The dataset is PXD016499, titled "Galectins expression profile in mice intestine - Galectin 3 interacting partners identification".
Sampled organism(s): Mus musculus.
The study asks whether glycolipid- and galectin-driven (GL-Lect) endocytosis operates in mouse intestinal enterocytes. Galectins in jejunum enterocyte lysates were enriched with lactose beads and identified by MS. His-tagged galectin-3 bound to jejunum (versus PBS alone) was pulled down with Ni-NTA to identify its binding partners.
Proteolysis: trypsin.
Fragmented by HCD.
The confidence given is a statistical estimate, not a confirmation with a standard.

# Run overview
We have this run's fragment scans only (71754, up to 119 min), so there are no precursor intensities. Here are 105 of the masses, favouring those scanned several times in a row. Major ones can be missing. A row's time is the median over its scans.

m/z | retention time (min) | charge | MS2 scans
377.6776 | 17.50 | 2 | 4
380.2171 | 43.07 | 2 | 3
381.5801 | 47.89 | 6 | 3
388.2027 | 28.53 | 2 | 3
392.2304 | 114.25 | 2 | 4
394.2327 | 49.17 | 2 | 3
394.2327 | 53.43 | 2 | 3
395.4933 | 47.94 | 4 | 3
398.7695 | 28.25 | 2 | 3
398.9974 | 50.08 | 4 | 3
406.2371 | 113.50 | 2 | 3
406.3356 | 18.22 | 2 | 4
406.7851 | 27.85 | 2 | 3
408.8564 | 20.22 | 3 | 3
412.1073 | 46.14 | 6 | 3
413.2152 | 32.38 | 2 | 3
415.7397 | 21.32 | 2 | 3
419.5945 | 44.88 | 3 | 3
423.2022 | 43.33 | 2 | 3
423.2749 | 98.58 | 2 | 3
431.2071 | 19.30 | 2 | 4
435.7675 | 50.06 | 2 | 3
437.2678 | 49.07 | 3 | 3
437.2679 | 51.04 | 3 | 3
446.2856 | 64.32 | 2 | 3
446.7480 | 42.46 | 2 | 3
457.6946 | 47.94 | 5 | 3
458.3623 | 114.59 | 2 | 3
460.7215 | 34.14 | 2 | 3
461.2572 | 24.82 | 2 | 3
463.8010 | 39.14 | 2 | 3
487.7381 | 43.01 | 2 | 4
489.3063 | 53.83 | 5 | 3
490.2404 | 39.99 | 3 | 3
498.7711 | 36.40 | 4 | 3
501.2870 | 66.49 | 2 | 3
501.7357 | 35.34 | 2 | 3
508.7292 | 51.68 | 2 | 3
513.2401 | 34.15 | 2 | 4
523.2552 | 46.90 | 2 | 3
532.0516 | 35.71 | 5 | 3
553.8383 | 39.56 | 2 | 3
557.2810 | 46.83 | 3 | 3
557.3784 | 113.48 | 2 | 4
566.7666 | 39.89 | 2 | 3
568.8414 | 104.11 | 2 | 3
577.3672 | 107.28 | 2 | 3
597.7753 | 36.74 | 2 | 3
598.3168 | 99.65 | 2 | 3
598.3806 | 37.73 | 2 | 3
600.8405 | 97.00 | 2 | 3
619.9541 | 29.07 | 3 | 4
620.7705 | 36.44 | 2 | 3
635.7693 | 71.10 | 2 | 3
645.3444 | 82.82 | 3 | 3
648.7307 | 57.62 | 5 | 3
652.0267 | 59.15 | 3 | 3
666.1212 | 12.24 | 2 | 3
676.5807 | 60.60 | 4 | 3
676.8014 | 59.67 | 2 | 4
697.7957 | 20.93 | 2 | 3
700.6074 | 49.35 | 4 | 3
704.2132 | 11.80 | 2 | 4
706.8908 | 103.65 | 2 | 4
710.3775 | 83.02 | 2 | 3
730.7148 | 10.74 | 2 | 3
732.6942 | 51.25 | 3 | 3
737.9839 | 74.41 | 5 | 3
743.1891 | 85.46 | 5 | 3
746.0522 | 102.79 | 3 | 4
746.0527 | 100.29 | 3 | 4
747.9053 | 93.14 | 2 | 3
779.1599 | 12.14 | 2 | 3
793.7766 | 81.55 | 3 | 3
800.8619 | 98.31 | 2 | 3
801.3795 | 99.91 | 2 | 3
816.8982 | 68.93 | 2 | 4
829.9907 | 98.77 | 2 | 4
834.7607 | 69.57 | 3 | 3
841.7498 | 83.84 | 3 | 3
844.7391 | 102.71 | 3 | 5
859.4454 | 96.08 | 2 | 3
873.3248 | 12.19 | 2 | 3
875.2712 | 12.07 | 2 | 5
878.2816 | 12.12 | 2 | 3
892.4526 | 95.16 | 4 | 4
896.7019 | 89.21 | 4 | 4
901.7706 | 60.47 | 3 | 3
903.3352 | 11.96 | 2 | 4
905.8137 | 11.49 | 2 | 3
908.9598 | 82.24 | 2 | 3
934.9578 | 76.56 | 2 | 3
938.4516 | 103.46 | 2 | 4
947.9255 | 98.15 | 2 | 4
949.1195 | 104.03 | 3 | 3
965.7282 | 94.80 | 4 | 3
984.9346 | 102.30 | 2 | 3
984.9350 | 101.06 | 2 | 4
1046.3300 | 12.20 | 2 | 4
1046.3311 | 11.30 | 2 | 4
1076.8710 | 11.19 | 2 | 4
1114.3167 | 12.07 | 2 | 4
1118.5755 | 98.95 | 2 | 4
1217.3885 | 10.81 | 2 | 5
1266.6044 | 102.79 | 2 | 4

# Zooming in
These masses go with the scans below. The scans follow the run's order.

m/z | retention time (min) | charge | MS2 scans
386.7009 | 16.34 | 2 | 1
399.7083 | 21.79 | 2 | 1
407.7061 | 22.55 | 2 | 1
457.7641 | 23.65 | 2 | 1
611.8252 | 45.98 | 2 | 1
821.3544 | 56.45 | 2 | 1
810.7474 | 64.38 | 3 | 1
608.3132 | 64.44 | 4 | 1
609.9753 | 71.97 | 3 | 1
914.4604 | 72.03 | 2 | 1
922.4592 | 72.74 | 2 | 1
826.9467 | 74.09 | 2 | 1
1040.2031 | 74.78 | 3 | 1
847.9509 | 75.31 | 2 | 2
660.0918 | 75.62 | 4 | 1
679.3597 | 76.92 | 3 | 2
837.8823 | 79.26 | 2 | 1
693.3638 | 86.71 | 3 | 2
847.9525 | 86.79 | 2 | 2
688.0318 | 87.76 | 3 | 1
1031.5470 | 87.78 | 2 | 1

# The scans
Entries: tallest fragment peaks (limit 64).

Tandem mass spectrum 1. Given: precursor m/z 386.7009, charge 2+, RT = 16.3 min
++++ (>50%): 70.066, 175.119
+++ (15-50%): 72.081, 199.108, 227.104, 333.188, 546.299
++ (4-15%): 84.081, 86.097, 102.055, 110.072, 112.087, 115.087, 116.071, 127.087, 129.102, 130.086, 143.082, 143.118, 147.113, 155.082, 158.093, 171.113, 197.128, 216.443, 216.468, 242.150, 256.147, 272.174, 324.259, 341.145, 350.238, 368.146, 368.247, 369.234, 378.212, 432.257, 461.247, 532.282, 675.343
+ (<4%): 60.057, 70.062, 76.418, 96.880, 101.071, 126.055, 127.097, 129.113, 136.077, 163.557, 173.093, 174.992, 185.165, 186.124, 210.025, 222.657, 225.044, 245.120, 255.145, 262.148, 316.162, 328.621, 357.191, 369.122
Explained peaks: 175.119: y1, 70.066: immonium P, 199.108: a2, 333.188: y3, 227.104: b2, 72.081: immonium V, 546.299: y5, 341.145: b3, 675.343: y6, 143.118: int. VA-CO, 171.113: int. VA, 112.087: immonium R-NH3, 158.093: y1-NH3, 102.055: immonium E, 432.257: y4, 129.113: immonium R, 316.162: y3-NH3, 262.148: y2
Possible identities:
1) PENVASR, probability 99%

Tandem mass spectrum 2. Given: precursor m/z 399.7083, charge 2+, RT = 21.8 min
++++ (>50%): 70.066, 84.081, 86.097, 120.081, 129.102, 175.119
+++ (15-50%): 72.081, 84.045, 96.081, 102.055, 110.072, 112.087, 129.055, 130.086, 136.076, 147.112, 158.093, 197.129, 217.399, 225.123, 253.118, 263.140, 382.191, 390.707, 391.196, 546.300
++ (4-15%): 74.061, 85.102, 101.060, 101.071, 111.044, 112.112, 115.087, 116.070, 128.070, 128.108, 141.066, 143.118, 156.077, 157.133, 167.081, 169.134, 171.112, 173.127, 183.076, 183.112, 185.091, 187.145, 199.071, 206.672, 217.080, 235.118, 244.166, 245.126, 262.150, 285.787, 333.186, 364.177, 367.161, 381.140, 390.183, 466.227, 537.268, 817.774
Against scan 1, this peptide measures about 26.01 Da heavier. Shared peaks include that scan's y1, y2, y3 and y5. Shifted by that mass: that scan's b2 to 253.118, b3 to 367.161.
Explained peaks: 70.066: immonium P, 175.119: y1, 225.123: a2, 158.093: y1-NH3, 390.707: prec-H2O++, 391.196: prec-NH3++, 102.055: immonium E, 84.045: immonium E-H2O, 72.081: immonium V, 253.118: b2, 96.081: a1, 112.087: immonium R-NH3, 546.300: y5, 466.227: b4, 367.161: b3, 245.126: y2-NH3, 537.268: b5, 333.186: y3, 262.150: y2
Possible identities:
1) (+26)-PENVASR, probability 90%

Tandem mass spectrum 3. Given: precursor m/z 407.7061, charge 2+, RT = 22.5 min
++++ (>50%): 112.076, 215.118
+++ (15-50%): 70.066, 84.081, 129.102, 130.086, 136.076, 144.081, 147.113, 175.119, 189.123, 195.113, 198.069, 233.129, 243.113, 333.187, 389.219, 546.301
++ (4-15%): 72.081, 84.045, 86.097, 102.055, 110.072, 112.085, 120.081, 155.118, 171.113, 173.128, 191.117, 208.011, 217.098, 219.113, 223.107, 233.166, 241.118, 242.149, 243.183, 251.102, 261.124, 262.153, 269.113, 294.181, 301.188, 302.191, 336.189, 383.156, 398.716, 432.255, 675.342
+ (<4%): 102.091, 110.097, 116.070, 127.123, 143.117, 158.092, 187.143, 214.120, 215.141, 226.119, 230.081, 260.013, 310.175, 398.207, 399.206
Compared with scan 1, this peptide measures about 42.01 Da heavier. Recurring here: that scan's y1, y2, y3, y4, y5 and y6. Shifted by that mass: scan 1's b2 to 269.113, b3 to 383.156.
Explained peaks: 112.076: a1, 175.119: y1, 546.301: y5, 70.066: immonium P, 333.187: y3, 241.118: a2, 72.081: immonium V, 675.342: y6, 84.045: immonium E-H2O, 383.156: b3, 269.113: b2, 432.255: y4, 251.102: b2-H2O, 262.153: y2, 102.055: immonium E, 158.092: y1-NH3
Possible identities:
1) (ac)-PENVASR, probability 99%

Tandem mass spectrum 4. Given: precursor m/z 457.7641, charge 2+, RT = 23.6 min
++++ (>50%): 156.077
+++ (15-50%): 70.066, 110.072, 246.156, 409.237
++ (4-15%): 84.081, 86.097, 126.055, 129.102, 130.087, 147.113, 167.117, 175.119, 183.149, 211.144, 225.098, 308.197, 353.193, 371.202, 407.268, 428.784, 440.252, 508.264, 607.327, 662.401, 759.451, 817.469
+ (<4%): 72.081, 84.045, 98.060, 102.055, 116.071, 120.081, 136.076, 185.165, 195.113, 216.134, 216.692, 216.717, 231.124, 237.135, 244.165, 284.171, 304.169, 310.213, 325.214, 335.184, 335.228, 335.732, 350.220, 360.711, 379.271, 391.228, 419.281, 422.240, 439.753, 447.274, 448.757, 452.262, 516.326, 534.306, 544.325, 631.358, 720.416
Explained peaks: 156.077: y1, 70.066: immonium P, 110.072: immonium H, 409.237: y7++, 353.193: y3-H2O, 183.149: int. PL-CO, 86.097: immonium L/I, 211.144: int. PL, 84.081: immonium K-NH3, 759.451: b7, 508.264: y4, 407.268: b4, 308.197: b3, 225.098: int. HS, 607.327: y5, 662.401: int. PLVHSK, 167.117: a2, 371.202: y3, 817.469: y7, 237.135: int. VH, 544.325: b5, 284.171: y2, 72.081: immonium V, 195.113: b2, 447.274: int. PLVH, 448.757: prec-H2O++, 379.271: a4, 310.213: int. PLV, 452.262: int. VHSK, 720.416: y6, 534.306: int. PLVHS, 216.134: int. SK, 631.358: b6, 360.711: y6++, 304.169: y5++, 350.220: int. LVH, 516.326: a5
Possible identities:
1) PPLVHSKH, probability 99%

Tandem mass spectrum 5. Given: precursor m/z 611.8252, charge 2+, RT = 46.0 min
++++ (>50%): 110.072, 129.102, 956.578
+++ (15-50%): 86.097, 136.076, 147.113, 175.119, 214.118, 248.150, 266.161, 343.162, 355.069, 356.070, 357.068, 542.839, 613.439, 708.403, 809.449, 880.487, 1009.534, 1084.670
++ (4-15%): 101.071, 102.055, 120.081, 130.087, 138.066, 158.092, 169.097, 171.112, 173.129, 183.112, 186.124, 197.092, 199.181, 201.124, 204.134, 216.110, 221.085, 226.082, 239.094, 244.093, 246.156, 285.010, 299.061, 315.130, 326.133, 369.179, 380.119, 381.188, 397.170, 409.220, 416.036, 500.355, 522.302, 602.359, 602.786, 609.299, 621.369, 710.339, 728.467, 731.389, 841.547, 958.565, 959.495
Explained peaks: 809.449: y7, 175.119: y1, 214.118: b2, 86.097: immonium L/I, 880.487: y8, 708.403: y6, 136.076: immonium Y, 1009.534: y9, 343.162: b3, 522.302: y4, 197.092: b2-NH3, 621.369: y5, 326.133: b3-NH3, 315.130: int. NEA, 409.220: y3, 246.156: y2, 186.124: a2, 102.055: immonium E, 397.170: b4-NH3, 158.092: y1-NH3
Possible identities:
1) VNEATSVLYAR, probability 99%
Apparently also in the isolation window: HKDIDILIVR, 2+, precursor 611.37. Ions: 266.161: b2, 381.188: b3, 500.355: y4, 609.299: b5, 613.439: y5, 728.467: y6, 841.547: y7, 956.578: y8, 1084.670: y9

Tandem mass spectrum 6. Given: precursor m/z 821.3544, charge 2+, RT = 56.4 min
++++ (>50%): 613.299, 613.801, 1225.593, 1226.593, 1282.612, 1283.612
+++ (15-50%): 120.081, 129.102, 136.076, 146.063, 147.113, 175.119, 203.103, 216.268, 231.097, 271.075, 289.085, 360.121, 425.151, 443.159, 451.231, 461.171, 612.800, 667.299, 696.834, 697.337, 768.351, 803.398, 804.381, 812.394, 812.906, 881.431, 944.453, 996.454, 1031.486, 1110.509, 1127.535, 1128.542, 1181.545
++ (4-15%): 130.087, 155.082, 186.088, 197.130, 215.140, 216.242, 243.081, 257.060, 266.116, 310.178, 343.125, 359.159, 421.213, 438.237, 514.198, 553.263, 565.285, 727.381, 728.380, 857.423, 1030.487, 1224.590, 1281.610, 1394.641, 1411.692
Explained peaks: 1283.612: y11 13C, 1282.612: y11, 289.085: b2, 768.351: y6, 1110.509: y9, 443.159: b4-H2O, 360.121: b3, 1181.545: y10, 271.075: b2-H2O, 146.063: a1, 136.076: immonium Y, 129.102: y1-H2O, 881.431: y7, 996.454: y8, 147.113: y1, 667.299: y5, 461.171: b4, 553.263: y4, 438.237: y3, 310.178: y2, 130.087: y1-NH3, 514.198: b5-H2O, 359.159: int. DATA, 421.213: y3-NH3
Possible identities:
1) (+26)-M(ox)DATANDITNDQYK, probability 85%

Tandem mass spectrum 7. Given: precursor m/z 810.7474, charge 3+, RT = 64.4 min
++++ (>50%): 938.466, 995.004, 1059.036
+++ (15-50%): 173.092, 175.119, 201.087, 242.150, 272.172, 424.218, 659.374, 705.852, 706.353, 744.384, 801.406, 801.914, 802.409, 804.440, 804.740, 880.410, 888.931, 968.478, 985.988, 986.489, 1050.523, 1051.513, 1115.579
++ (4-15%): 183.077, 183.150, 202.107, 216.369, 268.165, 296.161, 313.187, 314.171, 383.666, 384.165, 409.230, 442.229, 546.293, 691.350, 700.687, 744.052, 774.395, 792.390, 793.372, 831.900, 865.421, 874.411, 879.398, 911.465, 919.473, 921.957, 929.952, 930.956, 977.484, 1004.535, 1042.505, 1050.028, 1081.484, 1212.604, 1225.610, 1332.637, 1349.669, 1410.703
Explained peaks: 995.004: y16++, 938.466: y15++, 1059.036: y17++, 201.087: b2, 888.931: y14++, 1050.523: y17-NH3++, 242.150: int. IQ, 986.489: y16-NH3++, 804.740: prec-H2O+++, 1115.579: y18++, 804.440: y6, 173.092: a2, 880.410: y14-NH3++, 424.218: b4-H2O, 744.384: y18+++ 13C, 919.473: y7, 183.077: b2-H2O, 296.161: b3-H2O, 442.229: b4, 313.187: int. AIQ, 314.171: b3, 1050.028: y17-H2O++, 744.052: y18+++, 691.350: y5, 929.952: y15-NH3++, 831.900: y13++
Possible identities:
1) EAIQLVNTREEVEDLC(cam)RLDK, probability 90%

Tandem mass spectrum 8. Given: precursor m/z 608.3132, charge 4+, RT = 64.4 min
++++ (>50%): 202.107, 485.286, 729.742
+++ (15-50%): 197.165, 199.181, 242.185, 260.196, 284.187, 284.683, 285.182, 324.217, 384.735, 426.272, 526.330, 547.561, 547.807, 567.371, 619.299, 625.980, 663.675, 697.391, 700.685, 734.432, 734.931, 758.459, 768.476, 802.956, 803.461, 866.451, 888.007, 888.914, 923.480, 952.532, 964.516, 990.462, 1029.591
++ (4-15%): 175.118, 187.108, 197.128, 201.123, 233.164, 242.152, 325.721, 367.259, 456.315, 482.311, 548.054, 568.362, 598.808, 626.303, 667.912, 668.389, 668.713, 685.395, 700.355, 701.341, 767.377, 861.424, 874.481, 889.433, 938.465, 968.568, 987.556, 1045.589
Explained peaks: 663.675: y16+++, 888.914: y14++, 625.980: y15+++, 861.424: b15-H2O++, 938.465: y15++
Possible identities:
1) EAIQLVNTREEVEDLC(cam)RLDK, probability 60%

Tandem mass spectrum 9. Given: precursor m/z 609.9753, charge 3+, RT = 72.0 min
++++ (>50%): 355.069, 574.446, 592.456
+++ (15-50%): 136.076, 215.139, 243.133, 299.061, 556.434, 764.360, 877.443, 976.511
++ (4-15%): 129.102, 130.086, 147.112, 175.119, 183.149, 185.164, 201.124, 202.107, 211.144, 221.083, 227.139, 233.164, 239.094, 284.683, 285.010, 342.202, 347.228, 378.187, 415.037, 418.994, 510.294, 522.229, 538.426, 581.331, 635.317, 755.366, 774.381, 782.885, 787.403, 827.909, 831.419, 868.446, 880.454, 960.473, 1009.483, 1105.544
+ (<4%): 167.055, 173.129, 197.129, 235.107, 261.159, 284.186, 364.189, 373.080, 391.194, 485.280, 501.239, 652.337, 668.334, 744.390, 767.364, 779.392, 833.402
Explained peaks: 136.076: immonium Y, 378.187: b6++, 755.366: b6, 129.102: y1-H2O, 147.112: y1, 831.419: y7, 581.331: y5, 960.473: y8, 130.086: y1-NH3, 227.139: a2, 510.294: y4, 787.403: y13++, 347.228: y3, 868.446: b7, 364.189: y6-NH3++, 744.390: y6
Possible identities:
1) (+26)-IDTRNELESYAYSLK, probability 40%

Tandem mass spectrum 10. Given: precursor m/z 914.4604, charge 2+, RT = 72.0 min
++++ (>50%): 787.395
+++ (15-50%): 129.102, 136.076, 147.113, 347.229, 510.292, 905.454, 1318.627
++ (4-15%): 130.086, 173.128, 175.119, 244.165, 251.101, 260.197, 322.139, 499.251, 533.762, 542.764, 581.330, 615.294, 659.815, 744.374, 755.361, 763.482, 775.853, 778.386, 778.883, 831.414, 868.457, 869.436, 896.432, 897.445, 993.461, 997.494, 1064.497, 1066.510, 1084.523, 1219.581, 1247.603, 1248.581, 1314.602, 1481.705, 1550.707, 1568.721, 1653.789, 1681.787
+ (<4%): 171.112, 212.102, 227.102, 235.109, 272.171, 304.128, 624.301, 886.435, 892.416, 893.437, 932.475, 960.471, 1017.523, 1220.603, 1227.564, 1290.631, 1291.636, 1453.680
Explained peaks: 787.395: y13++, 136.076: immonium Y, 147.113: y1, 347.229: y3, 129.102: y1-H2O, 1318.627: b11, 905.454: prec-H2O++, 510.292: y4, 260.197: y2, 1481.705: b12, 1084.523: b9, 615.294: b10-H2O++, 130.086: y1-NH3, 581.330: y5, 1568.721: b13, 533.762: b9-H2O++, 542.764: b9++, 997.494: b8, 659.815: b11++, 1247.603: b10, 1066.510: b9-H2O, 868.457: b7, 1681.787: b14, 755.361: b6, 831.414: y7, 1550.707: b13-H2O, 499.251: b8++, 778.883: y13-NH3++, 775.853: b13-H2O++, 251.101: int. SY, 322.139: int. SYA, 778.386: y13-H2O++, 1291.636: a11 13C, 960.471: y8, 304.128: int. SYA-H2O, 235.109: int. YA, 624.301: b10++, 1290.631: a11
Possible identities:
1) (+26)-IDTRNELESYAYSLK, probability 50%

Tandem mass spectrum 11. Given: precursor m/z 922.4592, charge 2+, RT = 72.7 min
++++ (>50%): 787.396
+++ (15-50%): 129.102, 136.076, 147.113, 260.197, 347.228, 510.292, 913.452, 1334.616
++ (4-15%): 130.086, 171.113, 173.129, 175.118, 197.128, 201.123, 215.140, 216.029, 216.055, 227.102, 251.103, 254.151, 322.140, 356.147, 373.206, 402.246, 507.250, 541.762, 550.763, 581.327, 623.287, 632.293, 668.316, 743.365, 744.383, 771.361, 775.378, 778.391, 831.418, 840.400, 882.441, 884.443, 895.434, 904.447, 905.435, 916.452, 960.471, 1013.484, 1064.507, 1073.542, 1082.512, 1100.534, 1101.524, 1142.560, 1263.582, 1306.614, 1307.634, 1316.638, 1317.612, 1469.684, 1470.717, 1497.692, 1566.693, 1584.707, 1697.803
Explained peaks: 787.396: y13++, 136.076: immonium Y, 913.452: prec-H2O++, 147.113: y1, 347.228: y3, 129.102: y1-H2O, 260.197: y2, 1334.616: b11, 510.292: y4, 130.086: y1-NH3, 623.287: b10-H2O++, 1013.484: b8, 1263.582: b10, 1584.707: b13, 1100.534: b9, 541.762: b9-H2O++, 1497.692: b12, 1082.512: b9-H2O, 831.418: y7, 1697.803: b14, 771.361: b6, 550.763: b9++, 581.327: y5, 884.443: b7, 173.129: int. SL-CO, 1469.684: a12, 1073.542: y9, 201.123: int. SL, 778.391: y13-H2O++, 743.365: a6, 960.471: y8, 507.250: b8++, 251.103: int. SY, 322.140: int. SYA, 632.293: b10++, 1317.612: b11-NH3, 1316.638: y11, 840.400: b14-H2O++, 744.383: y6, 1566.693: b13-H2O
Possible identities:
1) (ac)-IDTRNELESYAYSLK, probability 60%

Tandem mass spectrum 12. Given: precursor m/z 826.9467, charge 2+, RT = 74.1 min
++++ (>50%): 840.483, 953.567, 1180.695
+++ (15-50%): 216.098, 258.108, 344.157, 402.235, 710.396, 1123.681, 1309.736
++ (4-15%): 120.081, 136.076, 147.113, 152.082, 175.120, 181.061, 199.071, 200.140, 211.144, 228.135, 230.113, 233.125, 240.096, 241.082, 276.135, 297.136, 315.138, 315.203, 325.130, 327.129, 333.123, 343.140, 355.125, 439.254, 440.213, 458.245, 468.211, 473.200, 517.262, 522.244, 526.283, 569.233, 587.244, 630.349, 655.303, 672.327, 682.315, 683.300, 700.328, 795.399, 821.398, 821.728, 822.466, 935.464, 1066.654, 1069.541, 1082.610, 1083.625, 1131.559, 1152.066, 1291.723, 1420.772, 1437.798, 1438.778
Explained peaks: 840.483: y8, 1180.695: y12, 953.567: y9, 216.098: b2, 402.235: y4, 1309.736: y13, 344.157: b3, 258.108: int. QE, 710.396: y14-H2O++, 1123.681: y11, 315.203: y3, 327.129: b3-NH3, 517.262: y5, 1420.772: y14-NH3, 1066.654: y10, 630.349: y6, 473.200: b4, 1437.798: y14, 240.096: int. QE-H2O, 230.113: int. QE-CO, 199.071: b2-NH3, 700.328: b7, 147.113: y1, 439.254: int. PLLD, 795.399: b8-H2O, 200.140: y2-H2O, 682.315: b7-H2O, 683.300: b7-NH3, 569.233: b6-H2O, 822.466: y8-H2O, 1291.723: y13-H2O, 228.135: int. GGI, 211.144: int. LP, 587.244: b6
Possible identities:
1) SQQEGGILPLLDSPAK, probability 99%

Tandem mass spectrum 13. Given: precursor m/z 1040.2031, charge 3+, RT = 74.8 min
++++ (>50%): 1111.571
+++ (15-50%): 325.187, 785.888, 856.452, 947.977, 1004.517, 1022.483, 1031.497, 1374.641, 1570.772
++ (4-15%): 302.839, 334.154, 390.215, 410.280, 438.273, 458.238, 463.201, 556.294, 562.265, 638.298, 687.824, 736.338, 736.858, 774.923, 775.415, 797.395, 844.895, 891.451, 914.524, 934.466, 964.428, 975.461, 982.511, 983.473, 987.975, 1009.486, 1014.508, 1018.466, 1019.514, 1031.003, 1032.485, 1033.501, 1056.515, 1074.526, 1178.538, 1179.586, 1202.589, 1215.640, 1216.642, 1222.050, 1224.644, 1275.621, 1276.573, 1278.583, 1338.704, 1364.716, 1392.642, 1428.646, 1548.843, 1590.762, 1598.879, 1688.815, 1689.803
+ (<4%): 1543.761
Explained peaks: 1111.571: y11, 1570.772: b13, 947.977: b16++, 325.187: int. PLN, 1004.517: b17++, 856.452: y8, 1374.641: b11, 785.888: b13++, 1548.843: y15, 687.824: b11++, 1338.704: y13, 438.273: int. PLNI, 774.923: y15++, 556.294: y11++, 638.298: b10++, 1224.644: y12, 458.238: y4, 983.473: b8, 1014.508: y10
Possible identities:
1) IYDPNHSRYEVPVPLNIPSAPLSTPEGR, probability 90%

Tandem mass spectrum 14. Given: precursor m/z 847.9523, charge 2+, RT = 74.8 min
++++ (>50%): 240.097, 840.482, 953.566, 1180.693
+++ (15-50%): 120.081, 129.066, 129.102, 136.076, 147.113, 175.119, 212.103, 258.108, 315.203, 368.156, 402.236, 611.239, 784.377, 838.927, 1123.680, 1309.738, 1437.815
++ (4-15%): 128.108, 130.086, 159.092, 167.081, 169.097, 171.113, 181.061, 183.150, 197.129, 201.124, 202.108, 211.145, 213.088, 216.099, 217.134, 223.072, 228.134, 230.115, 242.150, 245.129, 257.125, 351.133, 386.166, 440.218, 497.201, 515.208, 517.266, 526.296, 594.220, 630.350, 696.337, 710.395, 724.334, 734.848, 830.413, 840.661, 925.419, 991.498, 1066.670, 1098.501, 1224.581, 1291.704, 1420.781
Compared with scan 12, this peptide measures about 42.01 Da heavier. Recurring here: scan 12's y6, y8, y9, y10, y11, y12, y13 and y14. Moved by the same mass: scan 12's b2 to 258.108, b3 to 386.166, b4 to 515.208.
Explained peaks: 840.482: y8, 240.097: b2-H2O, 1180.693: y12, 953.566: y9, 1309.738: y13, 258.108: b2, 402.236: y4, 611.239: b6-H2O, 129.102: y1-H2O, 147.113: y1, 368.156: b3-H2O, 1437.815: y14, 1123.680: y11, 315.203: y3, 1420.781: y14-NH3, 517.266: y5, 257.125: int. QQ, 201.124: y2-NH3, 497.201: b4-H2O, 724.334: b7-H2O, 710.395: y14-H2O++, 630.350: y6, 183.150: int. LP-CO, 1066.670: y10, 211.145: int. LP, 386.166: b3, 515.208: b4, 130.086: y1-NH3, 169.097: int. PA, 1291.704: y13-H2O, 230.115: a2, 171.113: int. GI, 228.134: int. GGI
Possible identities:
1) (ac)-SQQEGGILPLLDSPAK, probability 65%

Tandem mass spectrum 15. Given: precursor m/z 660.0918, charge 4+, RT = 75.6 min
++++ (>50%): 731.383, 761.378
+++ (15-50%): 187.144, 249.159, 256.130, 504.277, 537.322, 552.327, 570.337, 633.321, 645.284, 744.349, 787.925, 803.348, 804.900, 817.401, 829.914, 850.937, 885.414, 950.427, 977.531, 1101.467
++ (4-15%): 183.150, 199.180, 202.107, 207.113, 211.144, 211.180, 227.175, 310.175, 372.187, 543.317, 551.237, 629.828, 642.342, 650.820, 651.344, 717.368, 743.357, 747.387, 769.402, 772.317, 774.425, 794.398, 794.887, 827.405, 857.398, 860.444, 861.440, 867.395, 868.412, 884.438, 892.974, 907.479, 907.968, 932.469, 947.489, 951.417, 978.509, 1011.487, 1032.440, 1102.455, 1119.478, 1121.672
Explained peaks: 731.383: b13++, 787.925: b14++, 950.427: y8, 977.531: b8, 803.348: y7, 645.284: y5, 310.175: y2, 629.828: b11-H2O++
Possible identities:
1) RVGLVEWHPTTANILFSAGYDYK, probability 90%

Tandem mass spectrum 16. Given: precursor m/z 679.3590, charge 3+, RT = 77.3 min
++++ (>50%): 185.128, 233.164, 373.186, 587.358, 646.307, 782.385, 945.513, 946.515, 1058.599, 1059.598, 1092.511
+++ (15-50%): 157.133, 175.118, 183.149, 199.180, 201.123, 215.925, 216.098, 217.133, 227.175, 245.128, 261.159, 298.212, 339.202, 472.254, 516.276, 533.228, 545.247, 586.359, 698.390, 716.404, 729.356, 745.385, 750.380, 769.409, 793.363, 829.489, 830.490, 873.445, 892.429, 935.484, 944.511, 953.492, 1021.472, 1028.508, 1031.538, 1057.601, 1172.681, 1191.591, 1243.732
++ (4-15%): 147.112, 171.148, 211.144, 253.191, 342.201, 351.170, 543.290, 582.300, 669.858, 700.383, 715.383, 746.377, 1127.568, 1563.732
Explained peaks: 646.307: y5, 873.445: y7, 769.409: b7, 745.385: y6, 175.118: y1, 953.492: b9, 533.228: y4, 935.484: b9-H2O, 339.202: b3-H2O
Possible identities:
1) KLDPDSIPSPIQVIENDR, probability 90%
Apparently also in the isolation window: FLSQPFQVAEVFTGHM(ox)GK, 3+, precursor 680.34. Ions: 147.112: y1, 261.159: b2, 351.170: y3, 545.247: y5, 793.363: y7, 892.429: y8, 1021.472: y9, 1092.511: y10

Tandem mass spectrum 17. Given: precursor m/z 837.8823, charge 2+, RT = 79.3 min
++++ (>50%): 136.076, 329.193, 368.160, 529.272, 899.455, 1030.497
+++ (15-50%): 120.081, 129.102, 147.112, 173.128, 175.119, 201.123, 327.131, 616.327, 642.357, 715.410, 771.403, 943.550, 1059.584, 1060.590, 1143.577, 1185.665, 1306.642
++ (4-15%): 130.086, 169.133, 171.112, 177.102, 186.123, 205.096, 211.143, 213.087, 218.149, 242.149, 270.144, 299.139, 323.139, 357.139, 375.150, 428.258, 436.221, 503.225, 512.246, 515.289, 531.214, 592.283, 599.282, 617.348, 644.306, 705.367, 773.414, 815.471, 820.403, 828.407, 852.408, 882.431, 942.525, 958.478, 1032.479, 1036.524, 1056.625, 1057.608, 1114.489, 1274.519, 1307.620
Explained peaks: 120.081: immonium F, 173.128: a2, 129.102: y1-H2O, 147.112: y1, 201.123: b2, 270.144: b3-H2O, 1114.489: y9, 218.149: y2, 130.086: y1-NH3, 1274.519: y10
Possible identities:
1) SLSLC(cam)NM(ox)FLDEMAK, probability 65%
2) SLSLC(cam)NMFLDEM(ox)AK, probability 25%
The doubt is over which residue is modified.
Apparently also in the isolation window: GFYYLMQELPQER, 2+, precursor 837.40. Ions: 175.119: y1, 205.096: b2, 368.160: b3, 529.272: y4, 642.357: y5, 644.306: b5, 899.455: y7, 1030.497: y8, 1143.577: y9, 1306.642: y10

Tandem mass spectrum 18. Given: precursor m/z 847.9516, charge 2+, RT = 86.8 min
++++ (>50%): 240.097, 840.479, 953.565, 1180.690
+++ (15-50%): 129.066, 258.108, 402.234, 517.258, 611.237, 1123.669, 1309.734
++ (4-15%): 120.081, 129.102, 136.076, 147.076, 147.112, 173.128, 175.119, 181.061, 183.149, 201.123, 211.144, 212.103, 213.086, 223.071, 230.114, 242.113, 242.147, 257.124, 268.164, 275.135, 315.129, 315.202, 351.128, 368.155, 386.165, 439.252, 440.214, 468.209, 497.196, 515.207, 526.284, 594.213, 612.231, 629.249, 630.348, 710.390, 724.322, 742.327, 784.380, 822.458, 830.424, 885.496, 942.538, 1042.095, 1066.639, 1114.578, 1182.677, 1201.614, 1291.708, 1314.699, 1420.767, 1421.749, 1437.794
Against scan 12, the neutral mass is about 42.01 Da heavier. Recurring here: that scan's y6, y8, y9, y10, y11, y12, y13 and y14. Moved by the same mass: scan 12's b2 to 258.108, b3 to 386.165, b4 to 515.207, b6 to 629.249, b7 to 742.327.
Explained peaks: 840.479: y8, 240.097: b2-H2O, 1180.690: y12, 953.565: y9, 258.108: b2, 1309.734: y13, 402.234: y4, 1123.669: y11, 517.258: y5, 611.237: b6-H2O, 315.202: y3, 386.165: b3, 368.155: b3-H2O, 129.102: y1-H2O, 1437.794: y14, 710.390: y14-H2O++, 630.348: y6, 1420.767: y14-NH3, 147.112: y1, 1066.639: y10, 629.249: b6, 230.114: a2, 515.207: b4, 257.124: int. QQ, 201.123: y2-NH3, 497.196: b4-H2O, 439.252: int. PLLD, 724.322: b7-H2O, 742.327: b7, 526.284: int. PLLDS, 315.129: int. QEG, 612.231: b6-NH3, 1291.708: y13-H2O, 183.149: int. LP-CO, 211.144: int. LP
Possible identities:
1) (ac)-SQQEGGILPLLDSPAK, probability 65%

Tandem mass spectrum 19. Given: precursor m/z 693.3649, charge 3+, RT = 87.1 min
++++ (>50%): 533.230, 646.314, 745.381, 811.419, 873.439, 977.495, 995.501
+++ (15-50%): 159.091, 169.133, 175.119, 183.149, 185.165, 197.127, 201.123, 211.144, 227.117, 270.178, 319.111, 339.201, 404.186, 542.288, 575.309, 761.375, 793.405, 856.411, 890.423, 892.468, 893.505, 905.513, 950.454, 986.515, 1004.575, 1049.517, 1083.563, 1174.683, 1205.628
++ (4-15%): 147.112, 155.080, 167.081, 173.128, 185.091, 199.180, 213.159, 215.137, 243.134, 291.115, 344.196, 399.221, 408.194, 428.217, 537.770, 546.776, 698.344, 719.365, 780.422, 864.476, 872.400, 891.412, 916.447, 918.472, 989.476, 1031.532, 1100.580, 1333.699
Explained peaks: 646.314: y5, 873.439: y7, 745.381: y6, 533.230: y4, 977.495: b9-H2O, 811.419: b7, 995.501: b9, 793.405: b7-H2O, 175.119: y1, 183.149: int. IP-CO, 339.201: int. PIQ, 856.411: y7-NH3, 211.144: int. IP, 185.165: int. VI-CO, 1083.563: y9, 986.515: y8, 542.288: y9++, 404.186: y3, 1205.628: b11, 201.123: int. SI, 399.221: b3, 185.091: int. PS, 428.217: y7-H2O++, 537.770: b10-H2O++, 213.159: int. VI, 698.344: b6, 546.776: b10++, 243.134: int. IE, 1333.699: b12, 215.137: int. IE-CO, 173.128: int. SI-CO, 167.081: int. PS-H2O
Possible identities:
1) (ac)-KLDPDSIPSPIQVIENDR, probability 45%

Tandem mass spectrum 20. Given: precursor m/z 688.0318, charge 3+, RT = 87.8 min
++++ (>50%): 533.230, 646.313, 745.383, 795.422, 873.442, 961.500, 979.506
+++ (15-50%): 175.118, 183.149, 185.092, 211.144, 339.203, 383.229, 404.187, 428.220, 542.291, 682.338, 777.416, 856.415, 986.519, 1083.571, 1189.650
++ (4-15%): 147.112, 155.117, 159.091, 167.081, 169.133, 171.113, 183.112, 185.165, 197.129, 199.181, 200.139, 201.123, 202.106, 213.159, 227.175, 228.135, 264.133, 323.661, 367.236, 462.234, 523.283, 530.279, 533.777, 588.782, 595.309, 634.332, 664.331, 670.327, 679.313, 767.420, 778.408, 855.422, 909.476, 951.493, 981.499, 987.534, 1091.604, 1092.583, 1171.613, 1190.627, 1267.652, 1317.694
Against scan 16, this peptide measures about 26.02 Da heavier. Recurring here: that scan's y1, y4, y5, y6 and y7. Shifted by that mass: that scan's b7 to 795.422, b9 to 979.506.
Explained peaks: 646.313: y5, 873.442: y7, 745.383: y6, 795.422: b7, 961.500: b9-H2O, 979.506: b9, 533.230: y4, 183.149: int. IP-CO, 175.118: y1, 856.415: y7-NH3, 1189.650: b11, 339.203: int. PIQ, 777.416: b7-H2O, 1083.571: y9, 404.187: y3, 383.229: b3, 428.220: y7-H2O++, 211.144: int. IP, 185.092: int. PS, 682.338: b6, 986.519: y8, 542.291: y9++, 167.081: int. PS-H2O, 200.139: int. QV-CO, 855.422: y7-H2O, 523.283: int. PSPIQ, 1267.652: y11, 185.165: int. VI-CO, 183.112: b3-H2O++, 664.331: b6-H2O, 1317.694: b12, 201.123: int. SI, 323.661: y5++, 595.309: b5, 634.332: y11++, 213.159: int. VI, 228.135: int. QV, 533.777: y9-NH3++, 155.117: b1
Possible identities:
1) (+26)-KLDPDSIPSPIQVIENDR, probability 85%

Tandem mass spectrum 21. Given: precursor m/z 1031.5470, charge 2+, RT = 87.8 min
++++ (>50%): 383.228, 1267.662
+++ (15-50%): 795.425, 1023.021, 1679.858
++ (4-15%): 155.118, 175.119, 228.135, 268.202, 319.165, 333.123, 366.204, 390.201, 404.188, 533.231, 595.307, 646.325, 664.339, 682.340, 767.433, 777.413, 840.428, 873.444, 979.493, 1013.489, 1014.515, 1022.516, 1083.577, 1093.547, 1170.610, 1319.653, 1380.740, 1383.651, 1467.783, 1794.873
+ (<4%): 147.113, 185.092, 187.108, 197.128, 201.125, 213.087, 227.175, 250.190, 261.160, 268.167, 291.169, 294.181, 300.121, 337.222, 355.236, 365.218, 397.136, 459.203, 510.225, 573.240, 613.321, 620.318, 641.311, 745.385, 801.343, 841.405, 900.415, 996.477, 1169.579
Same neutral mass as scan 20, at another charge and at about the same time. The peaks in common include scan 20's b7, y1, y3, y4, y6, y7, y9 and y11.
Explained peaks: 1267.662: y11, 383.228: b3, 1679.858: y15, 795.425: b7, 1023.021: prec-NH3++, 155.118: b1, 595.307: b5, 777.413: b7-H2O, 175.119: y1, 1467.783: y13, 767.433: a7, 1083.577: y9, 1794.873: y16, 366.204: b3-NH3, 840.428: y15++, 873.444: y7, 1380.740: y12, 533.231: y4, 682.340: b6, 1170.610: y10, 268.202: b2, 228.135: int. QV, 404.188: y3, 745.385: y6, 185.092: int. PS, 355.236: a3, 201.125: int. SI, 365.218: b3-H2O, 213.087: int. DP, 300.121: int. PDS, 250.190: b2-H2O
Possible identities:
1) (+26)-KLDPDSIPSPIQVIENDR, probability 90%

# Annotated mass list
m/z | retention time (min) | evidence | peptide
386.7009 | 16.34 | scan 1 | PENVASR
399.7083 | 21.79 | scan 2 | (+26)-PENVASR
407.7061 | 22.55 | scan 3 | (ac)-PENVASR
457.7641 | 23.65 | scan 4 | PPLVHSKH
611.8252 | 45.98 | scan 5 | VNEATSVLYAR
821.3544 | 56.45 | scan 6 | (+26)-M(ox)DATANDITNDQYK
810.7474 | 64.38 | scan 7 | EAIQLVNTREEVEDLC(cam)RLDK
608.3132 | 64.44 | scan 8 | EAIQLVNTREEVEDLC(cam)RLDK (uncertain)
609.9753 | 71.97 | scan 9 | (+26)-IDTRNELESYAYSLK (only a guess)
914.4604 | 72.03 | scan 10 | (+26)-IDTRNELESYAYSLK (only a guess)
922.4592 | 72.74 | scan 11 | (ac)-IDTRNELESYAYSLK (uncertain)
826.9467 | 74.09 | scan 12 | SQQEGGILPLLDSPAK
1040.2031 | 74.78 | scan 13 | IYDPNHSRYEVPVPLNIPSAPLSTPEGR
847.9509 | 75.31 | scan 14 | (ac)-SQQEGGILPLLDSPAK (uncertain)
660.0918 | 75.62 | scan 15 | RVGLVEWHPTTANILFSAGYDYK
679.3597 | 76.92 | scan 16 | KLDPDSIPSPIQVIENDR
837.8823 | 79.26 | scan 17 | SLSLC(cam)NM(ox)FLDEMAK (site uncertain)
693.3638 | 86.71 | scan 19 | (ac)-KLDPDSIPSPIQVIENDR (only a guess)
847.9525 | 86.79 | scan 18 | (ac)-SQQEGGILPLLDSPAK (uncertain)
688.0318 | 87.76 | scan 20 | (+26)-KLDPDSIPSPIQVIENDR
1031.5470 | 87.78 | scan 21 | (+26)-KLDPDSIPSPIQVIENDR